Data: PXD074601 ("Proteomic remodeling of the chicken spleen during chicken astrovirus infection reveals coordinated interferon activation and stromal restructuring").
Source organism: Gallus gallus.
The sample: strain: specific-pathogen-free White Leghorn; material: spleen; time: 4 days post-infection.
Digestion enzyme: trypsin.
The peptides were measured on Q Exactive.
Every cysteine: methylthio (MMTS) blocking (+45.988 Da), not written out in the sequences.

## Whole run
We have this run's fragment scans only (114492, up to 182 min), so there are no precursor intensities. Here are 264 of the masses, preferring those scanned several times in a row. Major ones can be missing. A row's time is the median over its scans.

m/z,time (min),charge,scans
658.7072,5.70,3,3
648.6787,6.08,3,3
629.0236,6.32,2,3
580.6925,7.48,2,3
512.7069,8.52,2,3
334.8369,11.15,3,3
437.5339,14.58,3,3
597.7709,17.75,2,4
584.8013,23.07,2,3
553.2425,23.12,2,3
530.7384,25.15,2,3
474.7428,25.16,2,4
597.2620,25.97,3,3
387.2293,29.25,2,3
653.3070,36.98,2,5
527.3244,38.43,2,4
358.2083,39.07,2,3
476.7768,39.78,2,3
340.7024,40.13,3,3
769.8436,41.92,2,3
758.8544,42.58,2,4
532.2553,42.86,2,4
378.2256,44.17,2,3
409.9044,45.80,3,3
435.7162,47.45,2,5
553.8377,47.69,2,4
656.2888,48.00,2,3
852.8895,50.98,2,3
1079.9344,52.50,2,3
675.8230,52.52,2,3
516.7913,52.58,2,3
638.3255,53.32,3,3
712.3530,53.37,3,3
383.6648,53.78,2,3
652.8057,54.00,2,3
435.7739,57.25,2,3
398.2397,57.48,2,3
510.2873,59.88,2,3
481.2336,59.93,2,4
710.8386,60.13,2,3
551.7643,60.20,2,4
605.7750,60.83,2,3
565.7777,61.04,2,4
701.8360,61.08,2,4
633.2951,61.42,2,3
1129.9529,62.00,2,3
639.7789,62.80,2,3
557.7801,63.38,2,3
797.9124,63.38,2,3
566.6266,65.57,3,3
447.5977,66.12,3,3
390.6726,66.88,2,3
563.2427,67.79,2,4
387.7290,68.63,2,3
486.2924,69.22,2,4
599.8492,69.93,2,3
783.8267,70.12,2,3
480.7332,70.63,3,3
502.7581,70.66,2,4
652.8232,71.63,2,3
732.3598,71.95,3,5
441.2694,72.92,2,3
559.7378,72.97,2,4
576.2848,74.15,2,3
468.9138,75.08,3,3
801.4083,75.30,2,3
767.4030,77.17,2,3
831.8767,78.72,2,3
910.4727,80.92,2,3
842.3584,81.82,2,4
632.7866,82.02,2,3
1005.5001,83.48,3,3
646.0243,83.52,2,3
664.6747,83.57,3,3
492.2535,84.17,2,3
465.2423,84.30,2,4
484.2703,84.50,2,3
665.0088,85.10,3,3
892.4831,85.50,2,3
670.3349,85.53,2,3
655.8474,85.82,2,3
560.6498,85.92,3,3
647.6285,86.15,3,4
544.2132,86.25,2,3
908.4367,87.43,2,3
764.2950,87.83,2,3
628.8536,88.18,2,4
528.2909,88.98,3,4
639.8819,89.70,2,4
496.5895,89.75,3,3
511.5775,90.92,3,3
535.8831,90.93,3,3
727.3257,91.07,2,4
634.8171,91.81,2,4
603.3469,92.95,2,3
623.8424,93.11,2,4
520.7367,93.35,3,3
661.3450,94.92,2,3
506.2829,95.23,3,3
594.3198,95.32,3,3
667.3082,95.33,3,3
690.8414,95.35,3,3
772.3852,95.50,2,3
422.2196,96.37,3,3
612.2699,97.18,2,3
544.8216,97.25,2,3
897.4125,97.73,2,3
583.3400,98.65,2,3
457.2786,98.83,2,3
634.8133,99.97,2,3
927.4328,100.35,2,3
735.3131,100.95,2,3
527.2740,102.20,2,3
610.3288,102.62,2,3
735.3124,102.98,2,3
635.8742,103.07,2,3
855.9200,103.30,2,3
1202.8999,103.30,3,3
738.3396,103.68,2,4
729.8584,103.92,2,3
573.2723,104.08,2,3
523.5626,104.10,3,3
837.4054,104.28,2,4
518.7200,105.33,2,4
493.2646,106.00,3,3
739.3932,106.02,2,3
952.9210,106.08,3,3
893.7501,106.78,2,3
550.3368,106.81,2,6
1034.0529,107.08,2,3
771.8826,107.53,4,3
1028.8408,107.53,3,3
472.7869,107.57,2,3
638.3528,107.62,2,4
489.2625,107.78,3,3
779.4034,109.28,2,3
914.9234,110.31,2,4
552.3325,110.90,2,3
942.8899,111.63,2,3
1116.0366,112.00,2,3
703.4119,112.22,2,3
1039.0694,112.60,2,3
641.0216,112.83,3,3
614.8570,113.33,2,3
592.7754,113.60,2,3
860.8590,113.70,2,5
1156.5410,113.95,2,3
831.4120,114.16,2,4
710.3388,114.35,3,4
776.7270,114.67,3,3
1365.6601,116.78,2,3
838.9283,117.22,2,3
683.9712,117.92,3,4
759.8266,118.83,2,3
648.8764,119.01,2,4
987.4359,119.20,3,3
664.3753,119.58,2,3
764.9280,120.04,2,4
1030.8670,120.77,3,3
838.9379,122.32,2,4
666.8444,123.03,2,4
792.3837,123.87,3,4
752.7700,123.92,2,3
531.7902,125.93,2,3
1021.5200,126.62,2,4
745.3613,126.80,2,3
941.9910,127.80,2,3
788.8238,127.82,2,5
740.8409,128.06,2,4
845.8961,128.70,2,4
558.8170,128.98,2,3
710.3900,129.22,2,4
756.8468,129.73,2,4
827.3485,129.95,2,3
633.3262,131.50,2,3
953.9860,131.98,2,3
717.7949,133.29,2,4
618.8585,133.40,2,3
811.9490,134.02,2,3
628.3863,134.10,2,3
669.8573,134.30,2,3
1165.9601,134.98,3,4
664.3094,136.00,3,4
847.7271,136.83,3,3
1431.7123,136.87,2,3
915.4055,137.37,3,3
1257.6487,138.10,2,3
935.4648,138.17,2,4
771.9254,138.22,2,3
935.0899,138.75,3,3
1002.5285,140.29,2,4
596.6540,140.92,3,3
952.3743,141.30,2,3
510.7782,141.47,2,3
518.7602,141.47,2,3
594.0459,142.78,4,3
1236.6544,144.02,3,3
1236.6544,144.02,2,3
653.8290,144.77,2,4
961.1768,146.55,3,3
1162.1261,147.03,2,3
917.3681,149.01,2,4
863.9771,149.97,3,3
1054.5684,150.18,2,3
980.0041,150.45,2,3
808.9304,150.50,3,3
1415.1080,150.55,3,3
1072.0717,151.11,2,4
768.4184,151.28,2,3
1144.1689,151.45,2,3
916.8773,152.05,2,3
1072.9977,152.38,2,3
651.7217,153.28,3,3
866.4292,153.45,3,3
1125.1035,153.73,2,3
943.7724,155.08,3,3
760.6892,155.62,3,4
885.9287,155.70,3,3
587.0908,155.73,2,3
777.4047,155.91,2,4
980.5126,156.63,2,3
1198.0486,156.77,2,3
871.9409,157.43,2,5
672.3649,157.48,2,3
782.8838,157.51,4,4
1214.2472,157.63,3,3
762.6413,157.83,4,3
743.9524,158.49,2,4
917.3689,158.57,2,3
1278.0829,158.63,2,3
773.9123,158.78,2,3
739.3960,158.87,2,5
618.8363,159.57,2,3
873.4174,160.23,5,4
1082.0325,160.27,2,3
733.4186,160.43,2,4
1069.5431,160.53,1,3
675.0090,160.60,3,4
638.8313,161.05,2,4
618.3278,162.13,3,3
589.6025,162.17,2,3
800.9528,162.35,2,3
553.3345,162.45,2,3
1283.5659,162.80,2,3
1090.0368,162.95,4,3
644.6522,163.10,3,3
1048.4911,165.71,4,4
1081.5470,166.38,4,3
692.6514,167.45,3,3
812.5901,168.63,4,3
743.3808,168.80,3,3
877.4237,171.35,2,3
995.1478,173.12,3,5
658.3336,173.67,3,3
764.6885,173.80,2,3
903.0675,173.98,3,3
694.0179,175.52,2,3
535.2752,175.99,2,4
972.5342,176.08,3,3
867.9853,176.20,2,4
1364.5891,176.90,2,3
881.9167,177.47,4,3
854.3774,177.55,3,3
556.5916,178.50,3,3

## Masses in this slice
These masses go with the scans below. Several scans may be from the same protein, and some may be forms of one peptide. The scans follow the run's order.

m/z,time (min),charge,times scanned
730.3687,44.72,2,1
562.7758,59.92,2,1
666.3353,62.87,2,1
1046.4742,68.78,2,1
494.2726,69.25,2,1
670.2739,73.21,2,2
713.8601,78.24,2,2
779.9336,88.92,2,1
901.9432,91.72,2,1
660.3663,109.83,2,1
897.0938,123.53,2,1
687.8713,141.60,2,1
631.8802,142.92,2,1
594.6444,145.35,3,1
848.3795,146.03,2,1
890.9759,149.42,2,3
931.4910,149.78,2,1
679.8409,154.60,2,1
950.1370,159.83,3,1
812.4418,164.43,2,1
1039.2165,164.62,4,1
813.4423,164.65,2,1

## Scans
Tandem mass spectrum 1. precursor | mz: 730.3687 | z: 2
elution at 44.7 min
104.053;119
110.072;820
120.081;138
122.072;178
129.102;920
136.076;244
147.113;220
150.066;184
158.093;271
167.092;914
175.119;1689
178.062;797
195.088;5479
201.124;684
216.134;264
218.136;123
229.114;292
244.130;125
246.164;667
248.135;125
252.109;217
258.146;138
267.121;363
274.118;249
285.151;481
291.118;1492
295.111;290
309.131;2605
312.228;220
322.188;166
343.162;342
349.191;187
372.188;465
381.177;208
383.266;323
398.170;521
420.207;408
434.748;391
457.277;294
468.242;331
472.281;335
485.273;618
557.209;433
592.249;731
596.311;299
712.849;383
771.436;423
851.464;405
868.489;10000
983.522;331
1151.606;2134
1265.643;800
Best hit: GHNPADPPSVIEAR, very likely
Protein: Dipeptidyl peptidase 2 (DPP7, A0A8V1AEN9)
Annotation:
868.489	y8
195.088	b2
309.131	b3
1151.606	y11
175.119	y1
291.118	b3-H2O
167.092	a2
110.072	imm(H)
1265.643	y12
592.249	b6
398.170	NPAD internal
771.436	y7
851.464	y8-NH3
434.748	y8²⁺
983.522	y9
158.093	y1-NH3
252.109	HN internal
381.177	PADP internal

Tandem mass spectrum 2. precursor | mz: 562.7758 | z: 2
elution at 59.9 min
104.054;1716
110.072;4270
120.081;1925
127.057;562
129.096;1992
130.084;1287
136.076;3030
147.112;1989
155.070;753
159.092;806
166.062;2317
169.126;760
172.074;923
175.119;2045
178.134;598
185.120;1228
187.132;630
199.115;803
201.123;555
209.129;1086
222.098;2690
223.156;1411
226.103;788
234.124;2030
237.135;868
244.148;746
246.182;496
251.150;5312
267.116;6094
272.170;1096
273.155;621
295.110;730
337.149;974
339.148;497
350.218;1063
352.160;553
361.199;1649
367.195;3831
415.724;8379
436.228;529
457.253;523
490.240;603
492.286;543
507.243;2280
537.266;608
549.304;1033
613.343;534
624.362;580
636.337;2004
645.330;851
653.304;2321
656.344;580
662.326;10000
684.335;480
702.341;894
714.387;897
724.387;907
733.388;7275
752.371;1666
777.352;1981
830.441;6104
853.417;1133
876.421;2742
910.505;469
Best hit: MYPPSGPTFK, near certain
Protein: Acid ceramidase (ASAH1, R4GH41)
Annotation:
415.724	y8²⁺
733.388	y7
830.441	y8
267.116	a2
367.195	y7²⁺
136.076	imm(Y)
636.337	y6
147.112	y1
120.081	imm(F)
104.054	imm(M)
130.084	y1-NH3
549.304	y5
295.110	b2
537.266	PPSGPT internal
492.286	y4

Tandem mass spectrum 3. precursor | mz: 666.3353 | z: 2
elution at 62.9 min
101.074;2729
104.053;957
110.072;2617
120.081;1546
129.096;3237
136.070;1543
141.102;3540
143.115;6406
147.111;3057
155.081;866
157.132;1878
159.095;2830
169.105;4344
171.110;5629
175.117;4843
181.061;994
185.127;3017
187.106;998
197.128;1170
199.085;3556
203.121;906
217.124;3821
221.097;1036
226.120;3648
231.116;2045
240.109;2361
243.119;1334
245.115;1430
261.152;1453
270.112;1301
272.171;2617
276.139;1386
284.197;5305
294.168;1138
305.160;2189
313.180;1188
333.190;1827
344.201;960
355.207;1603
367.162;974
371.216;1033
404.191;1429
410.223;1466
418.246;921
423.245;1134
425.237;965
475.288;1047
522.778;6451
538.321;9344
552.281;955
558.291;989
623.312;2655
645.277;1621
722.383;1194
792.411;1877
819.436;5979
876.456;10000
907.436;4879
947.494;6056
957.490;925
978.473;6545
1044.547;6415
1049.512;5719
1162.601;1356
Best hit: ESAPAGPVAETFR, near certain
Protein: Hydroxysteroid dehydrogenase-like protein 2 (HSDL2, A0A8V0XTZ1)
Annotation:
876.456	y8
522.778	y10²⁺
1044.547	y10
947.494	y9
819.436	y7
175.117	y1
226.120	PAG internal
623.312	y5
305.160	y2-NH3
120.081	imm(F)
410.223	y7²⁺
270.112	b3-H2O
722.383	y6
558.291	y11²⁺
367.162	b4-H2O
552.281	y4

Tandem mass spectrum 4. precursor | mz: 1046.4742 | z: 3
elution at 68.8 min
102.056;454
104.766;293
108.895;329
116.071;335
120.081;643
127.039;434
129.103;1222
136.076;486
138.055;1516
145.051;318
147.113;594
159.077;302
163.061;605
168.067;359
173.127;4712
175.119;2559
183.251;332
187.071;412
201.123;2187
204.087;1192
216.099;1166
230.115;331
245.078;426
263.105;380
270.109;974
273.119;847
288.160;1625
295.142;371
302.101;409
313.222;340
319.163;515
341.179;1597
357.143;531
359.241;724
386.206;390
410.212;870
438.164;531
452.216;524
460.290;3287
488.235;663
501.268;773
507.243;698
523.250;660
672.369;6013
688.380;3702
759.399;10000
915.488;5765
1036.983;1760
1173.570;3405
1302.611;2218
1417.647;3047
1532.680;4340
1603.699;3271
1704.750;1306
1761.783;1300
Best hit: no peptide assigned

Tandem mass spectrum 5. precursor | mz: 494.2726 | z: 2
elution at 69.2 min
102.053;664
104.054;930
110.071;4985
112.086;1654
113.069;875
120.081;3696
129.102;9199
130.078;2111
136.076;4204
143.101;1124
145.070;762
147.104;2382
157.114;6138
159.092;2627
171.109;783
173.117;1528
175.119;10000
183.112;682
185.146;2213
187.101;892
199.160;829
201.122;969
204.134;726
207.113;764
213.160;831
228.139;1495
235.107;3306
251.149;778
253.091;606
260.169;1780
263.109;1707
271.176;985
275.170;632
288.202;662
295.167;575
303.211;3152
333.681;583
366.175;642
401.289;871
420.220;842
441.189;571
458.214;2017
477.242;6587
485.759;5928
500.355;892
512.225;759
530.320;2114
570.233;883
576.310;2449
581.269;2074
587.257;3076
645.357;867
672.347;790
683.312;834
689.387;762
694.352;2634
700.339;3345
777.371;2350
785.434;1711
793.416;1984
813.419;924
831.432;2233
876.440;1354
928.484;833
Best hit: RWDELIR, near certain
Protein: Acid ceramidase (ASAH1, R4GH41)
Annotation:
175.119	y1
485.759	parent-NH3²⁺
700.339	b5
587.257	b4
159.092	imm(W)
831.432	y6
530.320	y4
458.214	b3
785.434	a6
112.086	imm(R-NH3)
271.176	y2-NH3
813.419	b6
570.233	b4-NH3
401.289	y3
645.357	y5
683.312	b5-NH3
672.347	a5
102.053	imm(E)
288.202	y2
441.189	b3-NH3

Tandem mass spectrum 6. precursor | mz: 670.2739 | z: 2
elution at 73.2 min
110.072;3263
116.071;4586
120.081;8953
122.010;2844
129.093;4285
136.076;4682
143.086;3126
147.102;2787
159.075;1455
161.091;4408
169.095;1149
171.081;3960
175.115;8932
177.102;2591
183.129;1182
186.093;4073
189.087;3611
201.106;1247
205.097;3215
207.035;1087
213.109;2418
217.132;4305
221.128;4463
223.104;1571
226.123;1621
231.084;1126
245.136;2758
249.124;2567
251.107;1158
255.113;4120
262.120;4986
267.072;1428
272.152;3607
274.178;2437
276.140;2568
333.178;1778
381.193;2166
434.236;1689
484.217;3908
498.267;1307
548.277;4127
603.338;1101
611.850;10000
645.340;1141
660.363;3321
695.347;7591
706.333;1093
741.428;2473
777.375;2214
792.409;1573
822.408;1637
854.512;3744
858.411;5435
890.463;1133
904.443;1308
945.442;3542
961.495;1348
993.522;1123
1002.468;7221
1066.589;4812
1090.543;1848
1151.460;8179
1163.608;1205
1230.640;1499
Best hit: no confident match

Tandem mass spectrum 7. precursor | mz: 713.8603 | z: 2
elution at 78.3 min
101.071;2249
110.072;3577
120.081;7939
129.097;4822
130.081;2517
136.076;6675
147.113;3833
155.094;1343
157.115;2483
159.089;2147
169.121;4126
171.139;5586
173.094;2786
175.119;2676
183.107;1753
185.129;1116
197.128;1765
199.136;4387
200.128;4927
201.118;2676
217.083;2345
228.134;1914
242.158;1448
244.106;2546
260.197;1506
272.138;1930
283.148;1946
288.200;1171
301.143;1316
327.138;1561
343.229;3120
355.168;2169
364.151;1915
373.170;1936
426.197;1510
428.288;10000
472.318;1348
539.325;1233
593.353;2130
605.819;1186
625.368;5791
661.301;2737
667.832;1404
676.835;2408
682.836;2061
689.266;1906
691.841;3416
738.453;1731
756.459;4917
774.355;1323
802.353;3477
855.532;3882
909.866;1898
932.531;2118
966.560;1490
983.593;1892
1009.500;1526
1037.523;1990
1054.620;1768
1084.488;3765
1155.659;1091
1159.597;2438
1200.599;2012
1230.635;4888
Best hit: TDFMGHLPANPVK, near certain
Protein: Dipeptidyl peptidase 2 (DPP7, A0A8V1AEN9)
Annotation:
120.081	imm(F)
625.368	y6
147.113	y1
1084.488	b10
110.072	imm(H)
802.353	b7
343.229	y3
217.083	b2
932.531	y9
364.151	b3
689.266	b6
738.453	y7
774.355	a7
605.819	y11²⁺

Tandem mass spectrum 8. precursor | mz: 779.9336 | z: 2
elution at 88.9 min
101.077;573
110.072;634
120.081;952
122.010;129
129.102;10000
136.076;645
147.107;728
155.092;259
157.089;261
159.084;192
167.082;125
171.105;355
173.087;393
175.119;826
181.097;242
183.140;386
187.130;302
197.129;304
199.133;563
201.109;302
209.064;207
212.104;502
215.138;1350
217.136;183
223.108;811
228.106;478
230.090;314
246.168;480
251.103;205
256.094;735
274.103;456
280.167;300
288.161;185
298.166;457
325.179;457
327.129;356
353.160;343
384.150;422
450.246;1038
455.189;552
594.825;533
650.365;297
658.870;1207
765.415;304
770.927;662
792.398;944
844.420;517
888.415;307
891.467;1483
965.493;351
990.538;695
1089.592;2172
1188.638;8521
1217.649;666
Best hit: ELKPTVVNLDFQR, near certain
Protein: Acid ceramidase (ASAH1, R4GH41)
Annotation:
1188.638	y10
891.467	y7
215.138	a2
658.870	y11²⁺
450.246	y3
120.081	imm(F)
792.398	y6
175.119	y1
990.538	y8
770.927	parent-H2O²⁺
594.825	y10²⁺

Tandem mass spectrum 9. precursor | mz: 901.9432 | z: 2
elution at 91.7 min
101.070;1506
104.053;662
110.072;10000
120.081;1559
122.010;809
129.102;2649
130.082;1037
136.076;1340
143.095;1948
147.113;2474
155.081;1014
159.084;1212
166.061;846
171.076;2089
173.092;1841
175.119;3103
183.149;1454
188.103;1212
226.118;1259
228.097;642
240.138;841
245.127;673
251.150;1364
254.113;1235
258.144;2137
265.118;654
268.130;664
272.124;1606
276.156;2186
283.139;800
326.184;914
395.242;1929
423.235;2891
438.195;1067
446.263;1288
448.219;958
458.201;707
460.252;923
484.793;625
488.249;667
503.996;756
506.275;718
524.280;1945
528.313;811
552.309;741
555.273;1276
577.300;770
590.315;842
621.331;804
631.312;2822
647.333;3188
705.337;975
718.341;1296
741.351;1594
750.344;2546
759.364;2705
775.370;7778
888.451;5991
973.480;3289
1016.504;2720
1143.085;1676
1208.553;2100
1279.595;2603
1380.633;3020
Best hit: TAIHTAAMDMLGGSGIEK, near certain
Protein: Hydroxysteroid dehydrogenase-like protein 2 (HSDL2, A0A8V0XTZ1)
Annotation:
110.072	imm(H)
647.333	y7
1380.633	y14
423.235	b4
759.364	y15²⁺
129.102	y1-H2O
1279.595	y13
750.344	y15-H2O²⁺
147.113	y1
276.156	y2
258.144	y2-H2O
1208.553	y12
524.280	b5
395.242	a4
173.092	b2
446.263	y4
155.081	b2-H2O
590.315	y6
577.300	b6-H2O
506.275	b5-H2O
104.053	imm(M)

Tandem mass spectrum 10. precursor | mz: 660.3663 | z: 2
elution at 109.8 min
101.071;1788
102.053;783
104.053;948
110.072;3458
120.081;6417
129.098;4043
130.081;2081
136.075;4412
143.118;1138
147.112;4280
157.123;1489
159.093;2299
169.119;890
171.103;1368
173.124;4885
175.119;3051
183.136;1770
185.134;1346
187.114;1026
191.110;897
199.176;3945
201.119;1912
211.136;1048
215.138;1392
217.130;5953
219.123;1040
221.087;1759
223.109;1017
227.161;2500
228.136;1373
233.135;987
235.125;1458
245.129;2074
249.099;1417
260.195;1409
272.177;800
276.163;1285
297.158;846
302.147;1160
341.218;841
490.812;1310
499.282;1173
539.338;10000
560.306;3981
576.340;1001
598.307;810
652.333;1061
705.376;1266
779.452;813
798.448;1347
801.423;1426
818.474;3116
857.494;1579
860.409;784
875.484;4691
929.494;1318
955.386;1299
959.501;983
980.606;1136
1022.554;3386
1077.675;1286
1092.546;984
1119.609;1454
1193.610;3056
Best hit: SLPFGLESTQLK, near certain
Protein: Dipeptidyl peptidase 2 (DPP7, A0A8V1AEN9)
Annotation:
120.081	imm(F)
875.484	y8
147.112	y1
560.306	y10²⁺
1022.554	y9
818.474	y7
101.071	imm(Q)
1119.609	y10
801.423	y7-NH3
260.195	y2
705.376	y6
576.340	y5

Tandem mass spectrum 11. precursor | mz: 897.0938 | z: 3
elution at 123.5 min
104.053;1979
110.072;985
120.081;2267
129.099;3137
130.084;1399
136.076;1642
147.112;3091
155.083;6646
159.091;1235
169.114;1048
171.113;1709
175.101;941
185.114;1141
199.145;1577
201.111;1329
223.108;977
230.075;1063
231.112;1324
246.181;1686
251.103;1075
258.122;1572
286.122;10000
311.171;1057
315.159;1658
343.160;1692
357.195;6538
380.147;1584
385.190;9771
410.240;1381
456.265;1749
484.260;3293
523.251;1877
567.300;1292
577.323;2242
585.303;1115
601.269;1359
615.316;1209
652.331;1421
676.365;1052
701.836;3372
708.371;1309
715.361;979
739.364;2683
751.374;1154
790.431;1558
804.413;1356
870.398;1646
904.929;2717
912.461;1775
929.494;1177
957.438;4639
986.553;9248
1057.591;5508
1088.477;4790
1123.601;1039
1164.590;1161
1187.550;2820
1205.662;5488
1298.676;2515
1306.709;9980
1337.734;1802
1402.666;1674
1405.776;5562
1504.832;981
Best hit: TSSGSAGFGKPPAAADVVMSMSSGDFVK with an M+1 precursor, very likely
Protein: Hydroxysteroid dehydrogenase-like protein 2 (HSDL2, A0A8V0XTZ1)
Annotation:
1088.477	y10
957.438	y9
701.836	b16²⁺
147.112	y1
1187.550	y11
904.929	y18²⁺
739.364	y7
120.081	imm(F)
104.053	imm(M)
523.251	PPAAAD internal
246.181	y2
1402.666	b16
870.398	y8
652.331	y6
130.084	y1-NH3
751.374	b17²⁺
311.171	PAAA internal

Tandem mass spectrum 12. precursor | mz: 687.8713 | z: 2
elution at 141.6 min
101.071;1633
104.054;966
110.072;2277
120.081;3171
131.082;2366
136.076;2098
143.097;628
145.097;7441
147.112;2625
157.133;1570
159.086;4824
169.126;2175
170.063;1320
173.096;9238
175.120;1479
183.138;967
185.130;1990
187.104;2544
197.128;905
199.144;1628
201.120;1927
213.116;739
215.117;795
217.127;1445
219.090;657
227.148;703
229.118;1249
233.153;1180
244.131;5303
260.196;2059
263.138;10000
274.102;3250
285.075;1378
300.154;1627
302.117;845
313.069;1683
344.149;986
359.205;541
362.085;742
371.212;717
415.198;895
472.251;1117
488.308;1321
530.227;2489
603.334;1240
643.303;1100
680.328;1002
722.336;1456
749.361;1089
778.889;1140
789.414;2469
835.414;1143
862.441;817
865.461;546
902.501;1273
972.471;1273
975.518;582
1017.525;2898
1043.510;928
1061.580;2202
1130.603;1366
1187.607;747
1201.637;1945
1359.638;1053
Best hit: TAALDIWDLDIK with an M+1 precursor, near certain
Protein: Acid ceramidase (ASAH1, R4GH41)
Annotation:
145.097	a2
244.131	b3
1017.525	y8
147.112	y1
530.227	DIWD internal
789.414	y6
260.196	y2
1201.637	y10
300.154	ALD internal
1130.603	y9
488.308	y4
902.501	y7
603.334	y5
415.198	DIW internal

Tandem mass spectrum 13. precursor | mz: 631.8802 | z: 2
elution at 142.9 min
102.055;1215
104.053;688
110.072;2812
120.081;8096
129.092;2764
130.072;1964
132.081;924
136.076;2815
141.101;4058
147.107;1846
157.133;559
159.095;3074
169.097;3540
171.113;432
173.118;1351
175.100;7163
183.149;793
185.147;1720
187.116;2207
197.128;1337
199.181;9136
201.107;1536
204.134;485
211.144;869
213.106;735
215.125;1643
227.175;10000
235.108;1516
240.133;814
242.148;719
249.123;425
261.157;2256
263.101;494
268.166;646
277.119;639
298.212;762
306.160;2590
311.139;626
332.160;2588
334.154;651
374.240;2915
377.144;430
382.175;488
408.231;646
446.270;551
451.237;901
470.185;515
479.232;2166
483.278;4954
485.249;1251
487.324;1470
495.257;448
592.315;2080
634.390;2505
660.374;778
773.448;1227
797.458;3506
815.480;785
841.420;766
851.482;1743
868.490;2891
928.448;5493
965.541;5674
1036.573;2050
Best hit: LLAPAYFILGGK, near certain
Protein: Acid ceramidase (ASAH1, R4GH41)
Annotation:
227.175	b2
199.181	a2
120.081	imm(F)
965.541	y9
483.278	y9²⁺
141.101	AP-CO internal
169.097	AP internal
797.458	y7
374.240	y4
868.490	y8
136.076	imm(Y)
332.160	PAY internal
634.390	y6
261.157	y3
479.232	PAYF internal
592.315	PAYFI internal
1036.573	y10
235.108	AY internal
487.324	y5
240.133	APA internal
298.212	b3
311.139	YF internal
382.175	AYF internal
204.134	y2
495.257	AYFI internal
171.113	LG internal

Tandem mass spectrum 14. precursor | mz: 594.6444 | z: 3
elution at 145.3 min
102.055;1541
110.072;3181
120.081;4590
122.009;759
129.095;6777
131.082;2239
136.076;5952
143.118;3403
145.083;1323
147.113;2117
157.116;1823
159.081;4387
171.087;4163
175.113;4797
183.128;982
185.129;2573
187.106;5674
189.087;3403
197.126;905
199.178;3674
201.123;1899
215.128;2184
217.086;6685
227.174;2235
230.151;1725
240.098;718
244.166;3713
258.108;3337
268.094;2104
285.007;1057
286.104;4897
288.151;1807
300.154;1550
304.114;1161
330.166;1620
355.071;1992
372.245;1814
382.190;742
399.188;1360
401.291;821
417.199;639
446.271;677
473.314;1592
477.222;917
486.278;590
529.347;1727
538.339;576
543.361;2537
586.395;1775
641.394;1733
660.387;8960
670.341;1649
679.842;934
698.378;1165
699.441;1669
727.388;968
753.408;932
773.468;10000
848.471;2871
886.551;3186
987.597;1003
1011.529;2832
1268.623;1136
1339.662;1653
Best hit: TDIIADAAYCILTKPK, near certain
Protein: Hydroxysteroid dehydrogenase-like protein 2 (HSDL2, A0A8V0XTZ1)
Annotation:
217.086	b2
136.076	imm(Y)
244.166	y2
189.087	a2
258.108	ADA internal
848.471	y7
1011.529	y8
147.113	y1
586.395	y5
1339.662	y12
670.341	y12²⁺
330.166	b3
473.314	y4
300.154	IAD internal
1268.623	y11
477.222	CILT internal

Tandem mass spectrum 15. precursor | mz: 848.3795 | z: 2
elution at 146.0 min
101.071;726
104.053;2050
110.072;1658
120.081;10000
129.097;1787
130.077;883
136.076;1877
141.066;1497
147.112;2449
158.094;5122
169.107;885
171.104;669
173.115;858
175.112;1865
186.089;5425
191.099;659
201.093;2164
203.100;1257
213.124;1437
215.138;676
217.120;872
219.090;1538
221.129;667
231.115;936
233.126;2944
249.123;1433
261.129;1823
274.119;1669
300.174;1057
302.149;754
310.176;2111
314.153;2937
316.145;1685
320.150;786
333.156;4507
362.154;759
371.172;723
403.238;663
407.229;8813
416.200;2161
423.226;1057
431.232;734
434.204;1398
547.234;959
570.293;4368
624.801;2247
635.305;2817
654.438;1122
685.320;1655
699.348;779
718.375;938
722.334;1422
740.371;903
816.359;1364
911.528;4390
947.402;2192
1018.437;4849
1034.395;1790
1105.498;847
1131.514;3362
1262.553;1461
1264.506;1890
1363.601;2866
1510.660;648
Best hit: NAFTMIAMMDYPYK, near certain
Protein: Dipeptidyl peptidase 2 (DPP7, A0A8V1AEN9)
Annotation:
120.081	imm(F)
407.229	y3
186.089	b2
158.094	a2
1018.437	y8
333.156	b3
570.293	y4
1131.514	y9
1363.601	y11
147.112	y1
947.402	y7
416.200	b4-H2O
310.176	y2
104.053	imm(M)
136.076	imm(Y)
685.320	y5
1262.553	y10
249.123	FT internal
434.204	b4
816.359	y6
547.234	b5-H2O
221.129	FT-CO internal
1510.660	y12

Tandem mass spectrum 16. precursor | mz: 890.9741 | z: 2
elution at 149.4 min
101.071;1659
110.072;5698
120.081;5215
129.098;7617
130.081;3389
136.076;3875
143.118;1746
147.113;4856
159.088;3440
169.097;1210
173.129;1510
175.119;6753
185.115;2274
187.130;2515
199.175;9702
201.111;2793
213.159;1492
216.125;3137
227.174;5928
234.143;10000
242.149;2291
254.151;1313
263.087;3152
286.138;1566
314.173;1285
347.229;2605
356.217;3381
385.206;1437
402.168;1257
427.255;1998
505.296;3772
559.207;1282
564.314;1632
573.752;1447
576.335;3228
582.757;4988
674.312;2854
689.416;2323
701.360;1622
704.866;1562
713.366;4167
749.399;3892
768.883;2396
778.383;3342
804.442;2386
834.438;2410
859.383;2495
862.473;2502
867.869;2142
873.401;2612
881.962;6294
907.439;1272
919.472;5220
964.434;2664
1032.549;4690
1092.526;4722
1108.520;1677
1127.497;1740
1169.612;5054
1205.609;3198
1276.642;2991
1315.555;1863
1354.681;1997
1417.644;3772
Best hit: no peptide assigned

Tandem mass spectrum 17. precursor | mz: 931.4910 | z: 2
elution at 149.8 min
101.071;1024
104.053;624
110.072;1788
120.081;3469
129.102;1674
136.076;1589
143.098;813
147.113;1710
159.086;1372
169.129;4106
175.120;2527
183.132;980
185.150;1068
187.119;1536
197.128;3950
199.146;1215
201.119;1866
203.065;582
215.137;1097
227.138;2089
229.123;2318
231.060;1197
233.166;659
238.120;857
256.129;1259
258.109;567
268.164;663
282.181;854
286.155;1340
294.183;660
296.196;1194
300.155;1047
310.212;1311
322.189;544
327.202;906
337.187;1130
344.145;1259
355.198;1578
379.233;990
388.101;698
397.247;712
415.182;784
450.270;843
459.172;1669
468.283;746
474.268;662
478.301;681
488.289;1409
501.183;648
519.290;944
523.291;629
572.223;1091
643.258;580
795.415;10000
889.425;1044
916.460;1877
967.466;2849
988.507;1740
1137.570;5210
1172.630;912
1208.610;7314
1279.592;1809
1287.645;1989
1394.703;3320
Best hit: SAPVLSVAGLGDPTQFFR, near certain
Protein: Dipeptidyl peptidase 2 (DPP7, A0A8V1AEN9)
Annotation:
795.415	y6
1208.610	y11
1137.570	y10
120.081	imm(F)
1394.703	y13
967.466	y8
175.120	y1
355.198	b4
310.212	PVL internal
256.129	b3
337.187	b4-H2O
101.071	imm(Q)
327.202	a4
238.120	b3-H2O
450.270	b5-H2O
468.283	b5
397.247	PVLS internal
268.164	APV internal
322.189	y2

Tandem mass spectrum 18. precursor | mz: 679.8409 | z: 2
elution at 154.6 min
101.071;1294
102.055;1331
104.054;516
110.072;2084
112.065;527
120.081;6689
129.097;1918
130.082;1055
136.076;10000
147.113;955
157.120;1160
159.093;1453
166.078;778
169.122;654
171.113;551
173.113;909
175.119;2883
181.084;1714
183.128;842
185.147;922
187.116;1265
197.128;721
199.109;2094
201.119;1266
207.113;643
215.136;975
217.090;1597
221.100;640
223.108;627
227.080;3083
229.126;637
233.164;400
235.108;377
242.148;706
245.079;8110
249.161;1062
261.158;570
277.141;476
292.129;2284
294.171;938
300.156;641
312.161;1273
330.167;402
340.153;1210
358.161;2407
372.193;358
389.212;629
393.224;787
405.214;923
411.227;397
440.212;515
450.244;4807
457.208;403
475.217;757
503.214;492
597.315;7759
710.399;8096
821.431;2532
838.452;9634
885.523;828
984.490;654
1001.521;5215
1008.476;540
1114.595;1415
Best hit: EDLYQLFGFAR, near certain
Protein: Dipeptidyl peptidase 2 (DPP7, A0A8V1AEN9)
Annotation:
136.076	imm(Y)
838.452	y7
245.079	b2
710.399	y6
597.315	y5
120.081	imm(F)
1001.521	y8
450.244	y4
175.119	y1
821.431	y7-NH3
358.161	b3
292.129	YQ internal
1114.595	y9
102.055	a1
101.071	imm(Q)
340.153	b3-H2O
405.214	LYQ internal
393.224	y3
242.148	QL internal
984.490	y8-NH3
229.126	y2-NH3
261.158	LF internal
503.214	b4-H2O
330.167	a3
233.164	LF-CO internal

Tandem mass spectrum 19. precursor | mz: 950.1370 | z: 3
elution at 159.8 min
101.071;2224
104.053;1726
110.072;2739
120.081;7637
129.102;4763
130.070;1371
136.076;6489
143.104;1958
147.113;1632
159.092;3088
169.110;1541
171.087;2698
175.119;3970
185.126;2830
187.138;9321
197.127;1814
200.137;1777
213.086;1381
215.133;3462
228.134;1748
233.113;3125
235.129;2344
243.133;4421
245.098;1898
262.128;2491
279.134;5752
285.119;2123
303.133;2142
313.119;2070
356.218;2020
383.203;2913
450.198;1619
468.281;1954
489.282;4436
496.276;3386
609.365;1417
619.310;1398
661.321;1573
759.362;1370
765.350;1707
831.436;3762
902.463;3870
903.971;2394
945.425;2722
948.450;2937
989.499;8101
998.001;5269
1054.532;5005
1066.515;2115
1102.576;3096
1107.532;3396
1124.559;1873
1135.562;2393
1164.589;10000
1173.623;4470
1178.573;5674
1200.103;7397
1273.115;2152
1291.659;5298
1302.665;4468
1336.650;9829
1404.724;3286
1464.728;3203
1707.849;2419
Best hit: STNFAGYIGMVSGVKPDLFTLTMNER, very likely
Protein: Acid ceramidase (ASAH1, R4GH41)
Annotation:
1164.589	y21²⁺
1336.650	y11
989.499	y18-NH3²⁺
120.081	imm(F)
1200.103	y22²⁺
136.076	imm(Y)
998.001	y18²⁺
1054.532	y19²⁺
175.119	y1
1107.532	y9-NH3
1464.728	y12
1707.849	y15
903.971	y16²⁺
1273.115	b24²⁺
303.133	b3
285.119	b3-H2O
1124.559	y9
104.053	imm(M)
450.198	b4
Another precursor seems to contribute: ELLELEALSAAVESAGAAR, 2+, precursor 950.51. Ions: b2 243.133, b3 356.218, y7 661.321, y10 902.463, y12 1102.576, y13 1173.623, y14 1302.665

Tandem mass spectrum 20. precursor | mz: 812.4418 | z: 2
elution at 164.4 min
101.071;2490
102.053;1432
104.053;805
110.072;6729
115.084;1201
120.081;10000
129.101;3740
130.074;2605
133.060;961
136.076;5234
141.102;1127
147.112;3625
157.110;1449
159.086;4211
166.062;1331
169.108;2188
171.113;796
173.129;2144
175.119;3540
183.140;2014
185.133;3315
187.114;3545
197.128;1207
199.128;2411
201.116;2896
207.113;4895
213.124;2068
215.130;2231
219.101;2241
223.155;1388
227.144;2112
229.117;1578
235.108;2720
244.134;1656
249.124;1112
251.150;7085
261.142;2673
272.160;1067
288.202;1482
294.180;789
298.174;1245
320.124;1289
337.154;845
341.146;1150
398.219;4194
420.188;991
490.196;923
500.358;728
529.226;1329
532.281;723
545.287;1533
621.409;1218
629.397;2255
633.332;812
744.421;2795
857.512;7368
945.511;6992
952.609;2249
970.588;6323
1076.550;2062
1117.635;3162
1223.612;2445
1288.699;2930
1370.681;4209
Best hit: SFTGNFIIDEVLLR, near certain
Protein: Hydroxysteroid dehydrogenase-like protein 2 (HSDL2, A0A8V0XTZ1)
Annotation:
120.081	imm(F)
857.512	y7
970.588	y8
207.113	a2
175.119	y1
744.421	y6
235.108	b2
1223.612	b11
629.397	y5
288.202	y2
157.110	y1-H2O
420.188	FTGN internal
490.196	b5-NH3
500.358	y4

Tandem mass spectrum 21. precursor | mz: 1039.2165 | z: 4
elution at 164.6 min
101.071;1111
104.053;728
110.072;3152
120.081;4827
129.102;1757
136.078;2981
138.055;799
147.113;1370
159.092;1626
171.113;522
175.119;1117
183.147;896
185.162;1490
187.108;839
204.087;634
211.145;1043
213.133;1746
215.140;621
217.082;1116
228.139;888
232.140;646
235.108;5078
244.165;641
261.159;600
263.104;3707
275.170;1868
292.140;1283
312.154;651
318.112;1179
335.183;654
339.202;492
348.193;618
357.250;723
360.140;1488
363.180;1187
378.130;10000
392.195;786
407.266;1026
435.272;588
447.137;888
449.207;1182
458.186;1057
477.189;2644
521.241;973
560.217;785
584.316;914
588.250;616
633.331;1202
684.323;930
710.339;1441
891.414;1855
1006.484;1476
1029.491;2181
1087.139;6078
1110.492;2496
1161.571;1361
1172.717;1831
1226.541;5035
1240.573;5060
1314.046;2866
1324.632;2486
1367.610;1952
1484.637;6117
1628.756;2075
Best hit: DFDVYAIAPGHPLMPDFFLDAETDMTESHGASQASDGAK, very likely
Protein: Hydroxysteroid dehydrogenase-like protein 2 (HSDL2, A0A8V0XTZ1)
Annotation:
378.130	b3
1484.637	y28²⁺
1087.139	y31³⁺
235.108	a2
1226.541	b34³⁺
120.081	imm(F)
263.104	b2
110.072	imm(H)
136.078	imm(Y)
1314.046	y25²⁺
477.189	b4
275.170	y3
891.414	y10
129.102	y1-H2O
147.113	y1
292.140	PGH internal
363.180	APGH internal
449.207	y14³⁺
217.082	TD internal
101.071	imm(Q)
211.145	PL internal
183.147	PL-CO internal
104.053	imm(M)
348.193	YAI internal
261.159	FL internal
339.202	IAPG internal

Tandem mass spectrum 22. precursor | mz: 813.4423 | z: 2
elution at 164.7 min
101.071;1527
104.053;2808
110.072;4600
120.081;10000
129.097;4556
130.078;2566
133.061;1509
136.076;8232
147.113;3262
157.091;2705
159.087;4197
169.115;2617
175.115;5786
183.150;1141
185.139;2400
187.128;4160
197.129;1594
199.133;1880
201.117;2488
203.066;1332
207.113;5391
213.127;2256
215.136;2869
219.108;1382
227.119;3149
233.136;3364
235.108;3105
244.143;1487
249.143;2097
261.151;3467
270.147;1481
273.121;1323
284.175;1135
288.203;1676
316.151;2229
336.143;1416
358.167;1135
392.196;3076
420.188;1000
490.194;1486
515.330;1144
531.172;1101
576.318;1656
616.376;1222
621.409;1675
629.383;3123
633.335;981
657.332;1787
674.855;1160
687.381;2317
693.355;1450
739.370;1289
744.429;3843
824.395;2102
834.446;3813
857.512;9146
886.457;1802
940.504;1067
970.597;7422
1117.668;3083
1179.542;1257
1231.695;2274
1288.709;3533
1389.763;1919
Best hit: SFTGNFIIDEVLLR with an M+2 precursor, near certain
Protein: Hydroxysteroid dehydrogenase-like protein 2 (HSDL2, A0A8V0XTZ1)
Annotation:
120.081	imm(F)
857.512	y7
970.597	y8
207.113	a2
744.429	y6
1288.709	y11
235.108	b2
1117.668	y9
1231.695	y10
1389.763	y12
288.203	y2
490.194	b5-NH3
273.121	TGN internal
420.188	FTGN internal

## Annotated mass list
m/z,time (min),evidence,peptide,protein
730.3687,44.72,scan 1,GHNPADPPSVIEAR,DPP7
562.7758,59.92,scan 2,MYPPSGPTFK,ASAH1
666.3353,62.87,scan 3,ESAPAGPVAETFR,HSDL2
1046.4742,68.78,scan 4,no label,-
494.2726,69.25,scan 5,RWDELIR,ASAH1
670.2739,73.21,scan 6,no label,-
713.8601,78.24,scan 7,TDFMGHLPANPVK,DPP7
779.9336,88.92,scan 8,ELKPTVVNLDFQR,ASAH1
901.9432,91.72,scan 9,TAIHTAAMDMLGGSGIEK,HSDL2
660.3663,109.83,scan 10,SLPFGLESTQLK,DPP7
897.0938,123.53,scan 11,TSSGSAGFGKPPAAADVVMSMSSGDFVK with an M+1 precursor,HSDL2
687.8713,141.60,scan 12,TAALDIWDLDIK with an M+1 precursor,ASAH1
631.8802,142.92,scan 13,LLAPAYFILGGK,ASAH1
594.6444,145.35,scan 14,TDIIADAAYCILTKPK,HSDL2
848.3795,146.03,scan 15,NAFTMIAMMDYPYK,DPP7
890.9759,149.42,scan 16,no label,-
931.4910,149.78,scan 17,SAPVLSVAGLGDPTQFFR,DPP7
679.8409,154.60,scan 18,EDLYQLFGFAR,DPP7
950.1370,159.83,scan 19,STNFAGYIGMVSGVKPDLFTLTMNER,ASAH1
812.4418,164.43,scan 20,SFTGNFIIDEVLLR,HSDL2
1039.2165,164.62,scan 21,DFDVYAIAPGHPLMPDFFLDAETDMTESHGASQASDGAK,HSDL2
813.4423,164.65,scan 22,SFTGNFIIDEVLLR with an M+2 precursor,HSDL2

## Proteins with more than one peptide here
- Scans 1, 7, 10, 15, 17 and 18: 6 peptides of Dipeptidyl peptidase 2 (DPP7, A0A8V1AEN9). These scans cover residues 184-195, 257-274, 324-361 and 520-533 of its 565 residues.
- Scans 2, 5, 8, 12, 13 and 19: 6 peptides of Acid ceramidase (ASAH1, R4GH41). These scans cover residues 35-44, 61-67, 181-193, 201-226, 275-286 and 299-310 of its 395 residues.
- Scans 3, 9, 11, 14, 20, 21 and 22: 6 peptides of Hydroxysteroid dehydrogenase-like protein 2 (HSDL2, A0A8V0XTZ1). These scans cover residues 227-244, 249-278, 284-322, 326-338 and 374-401 of its 441 residues.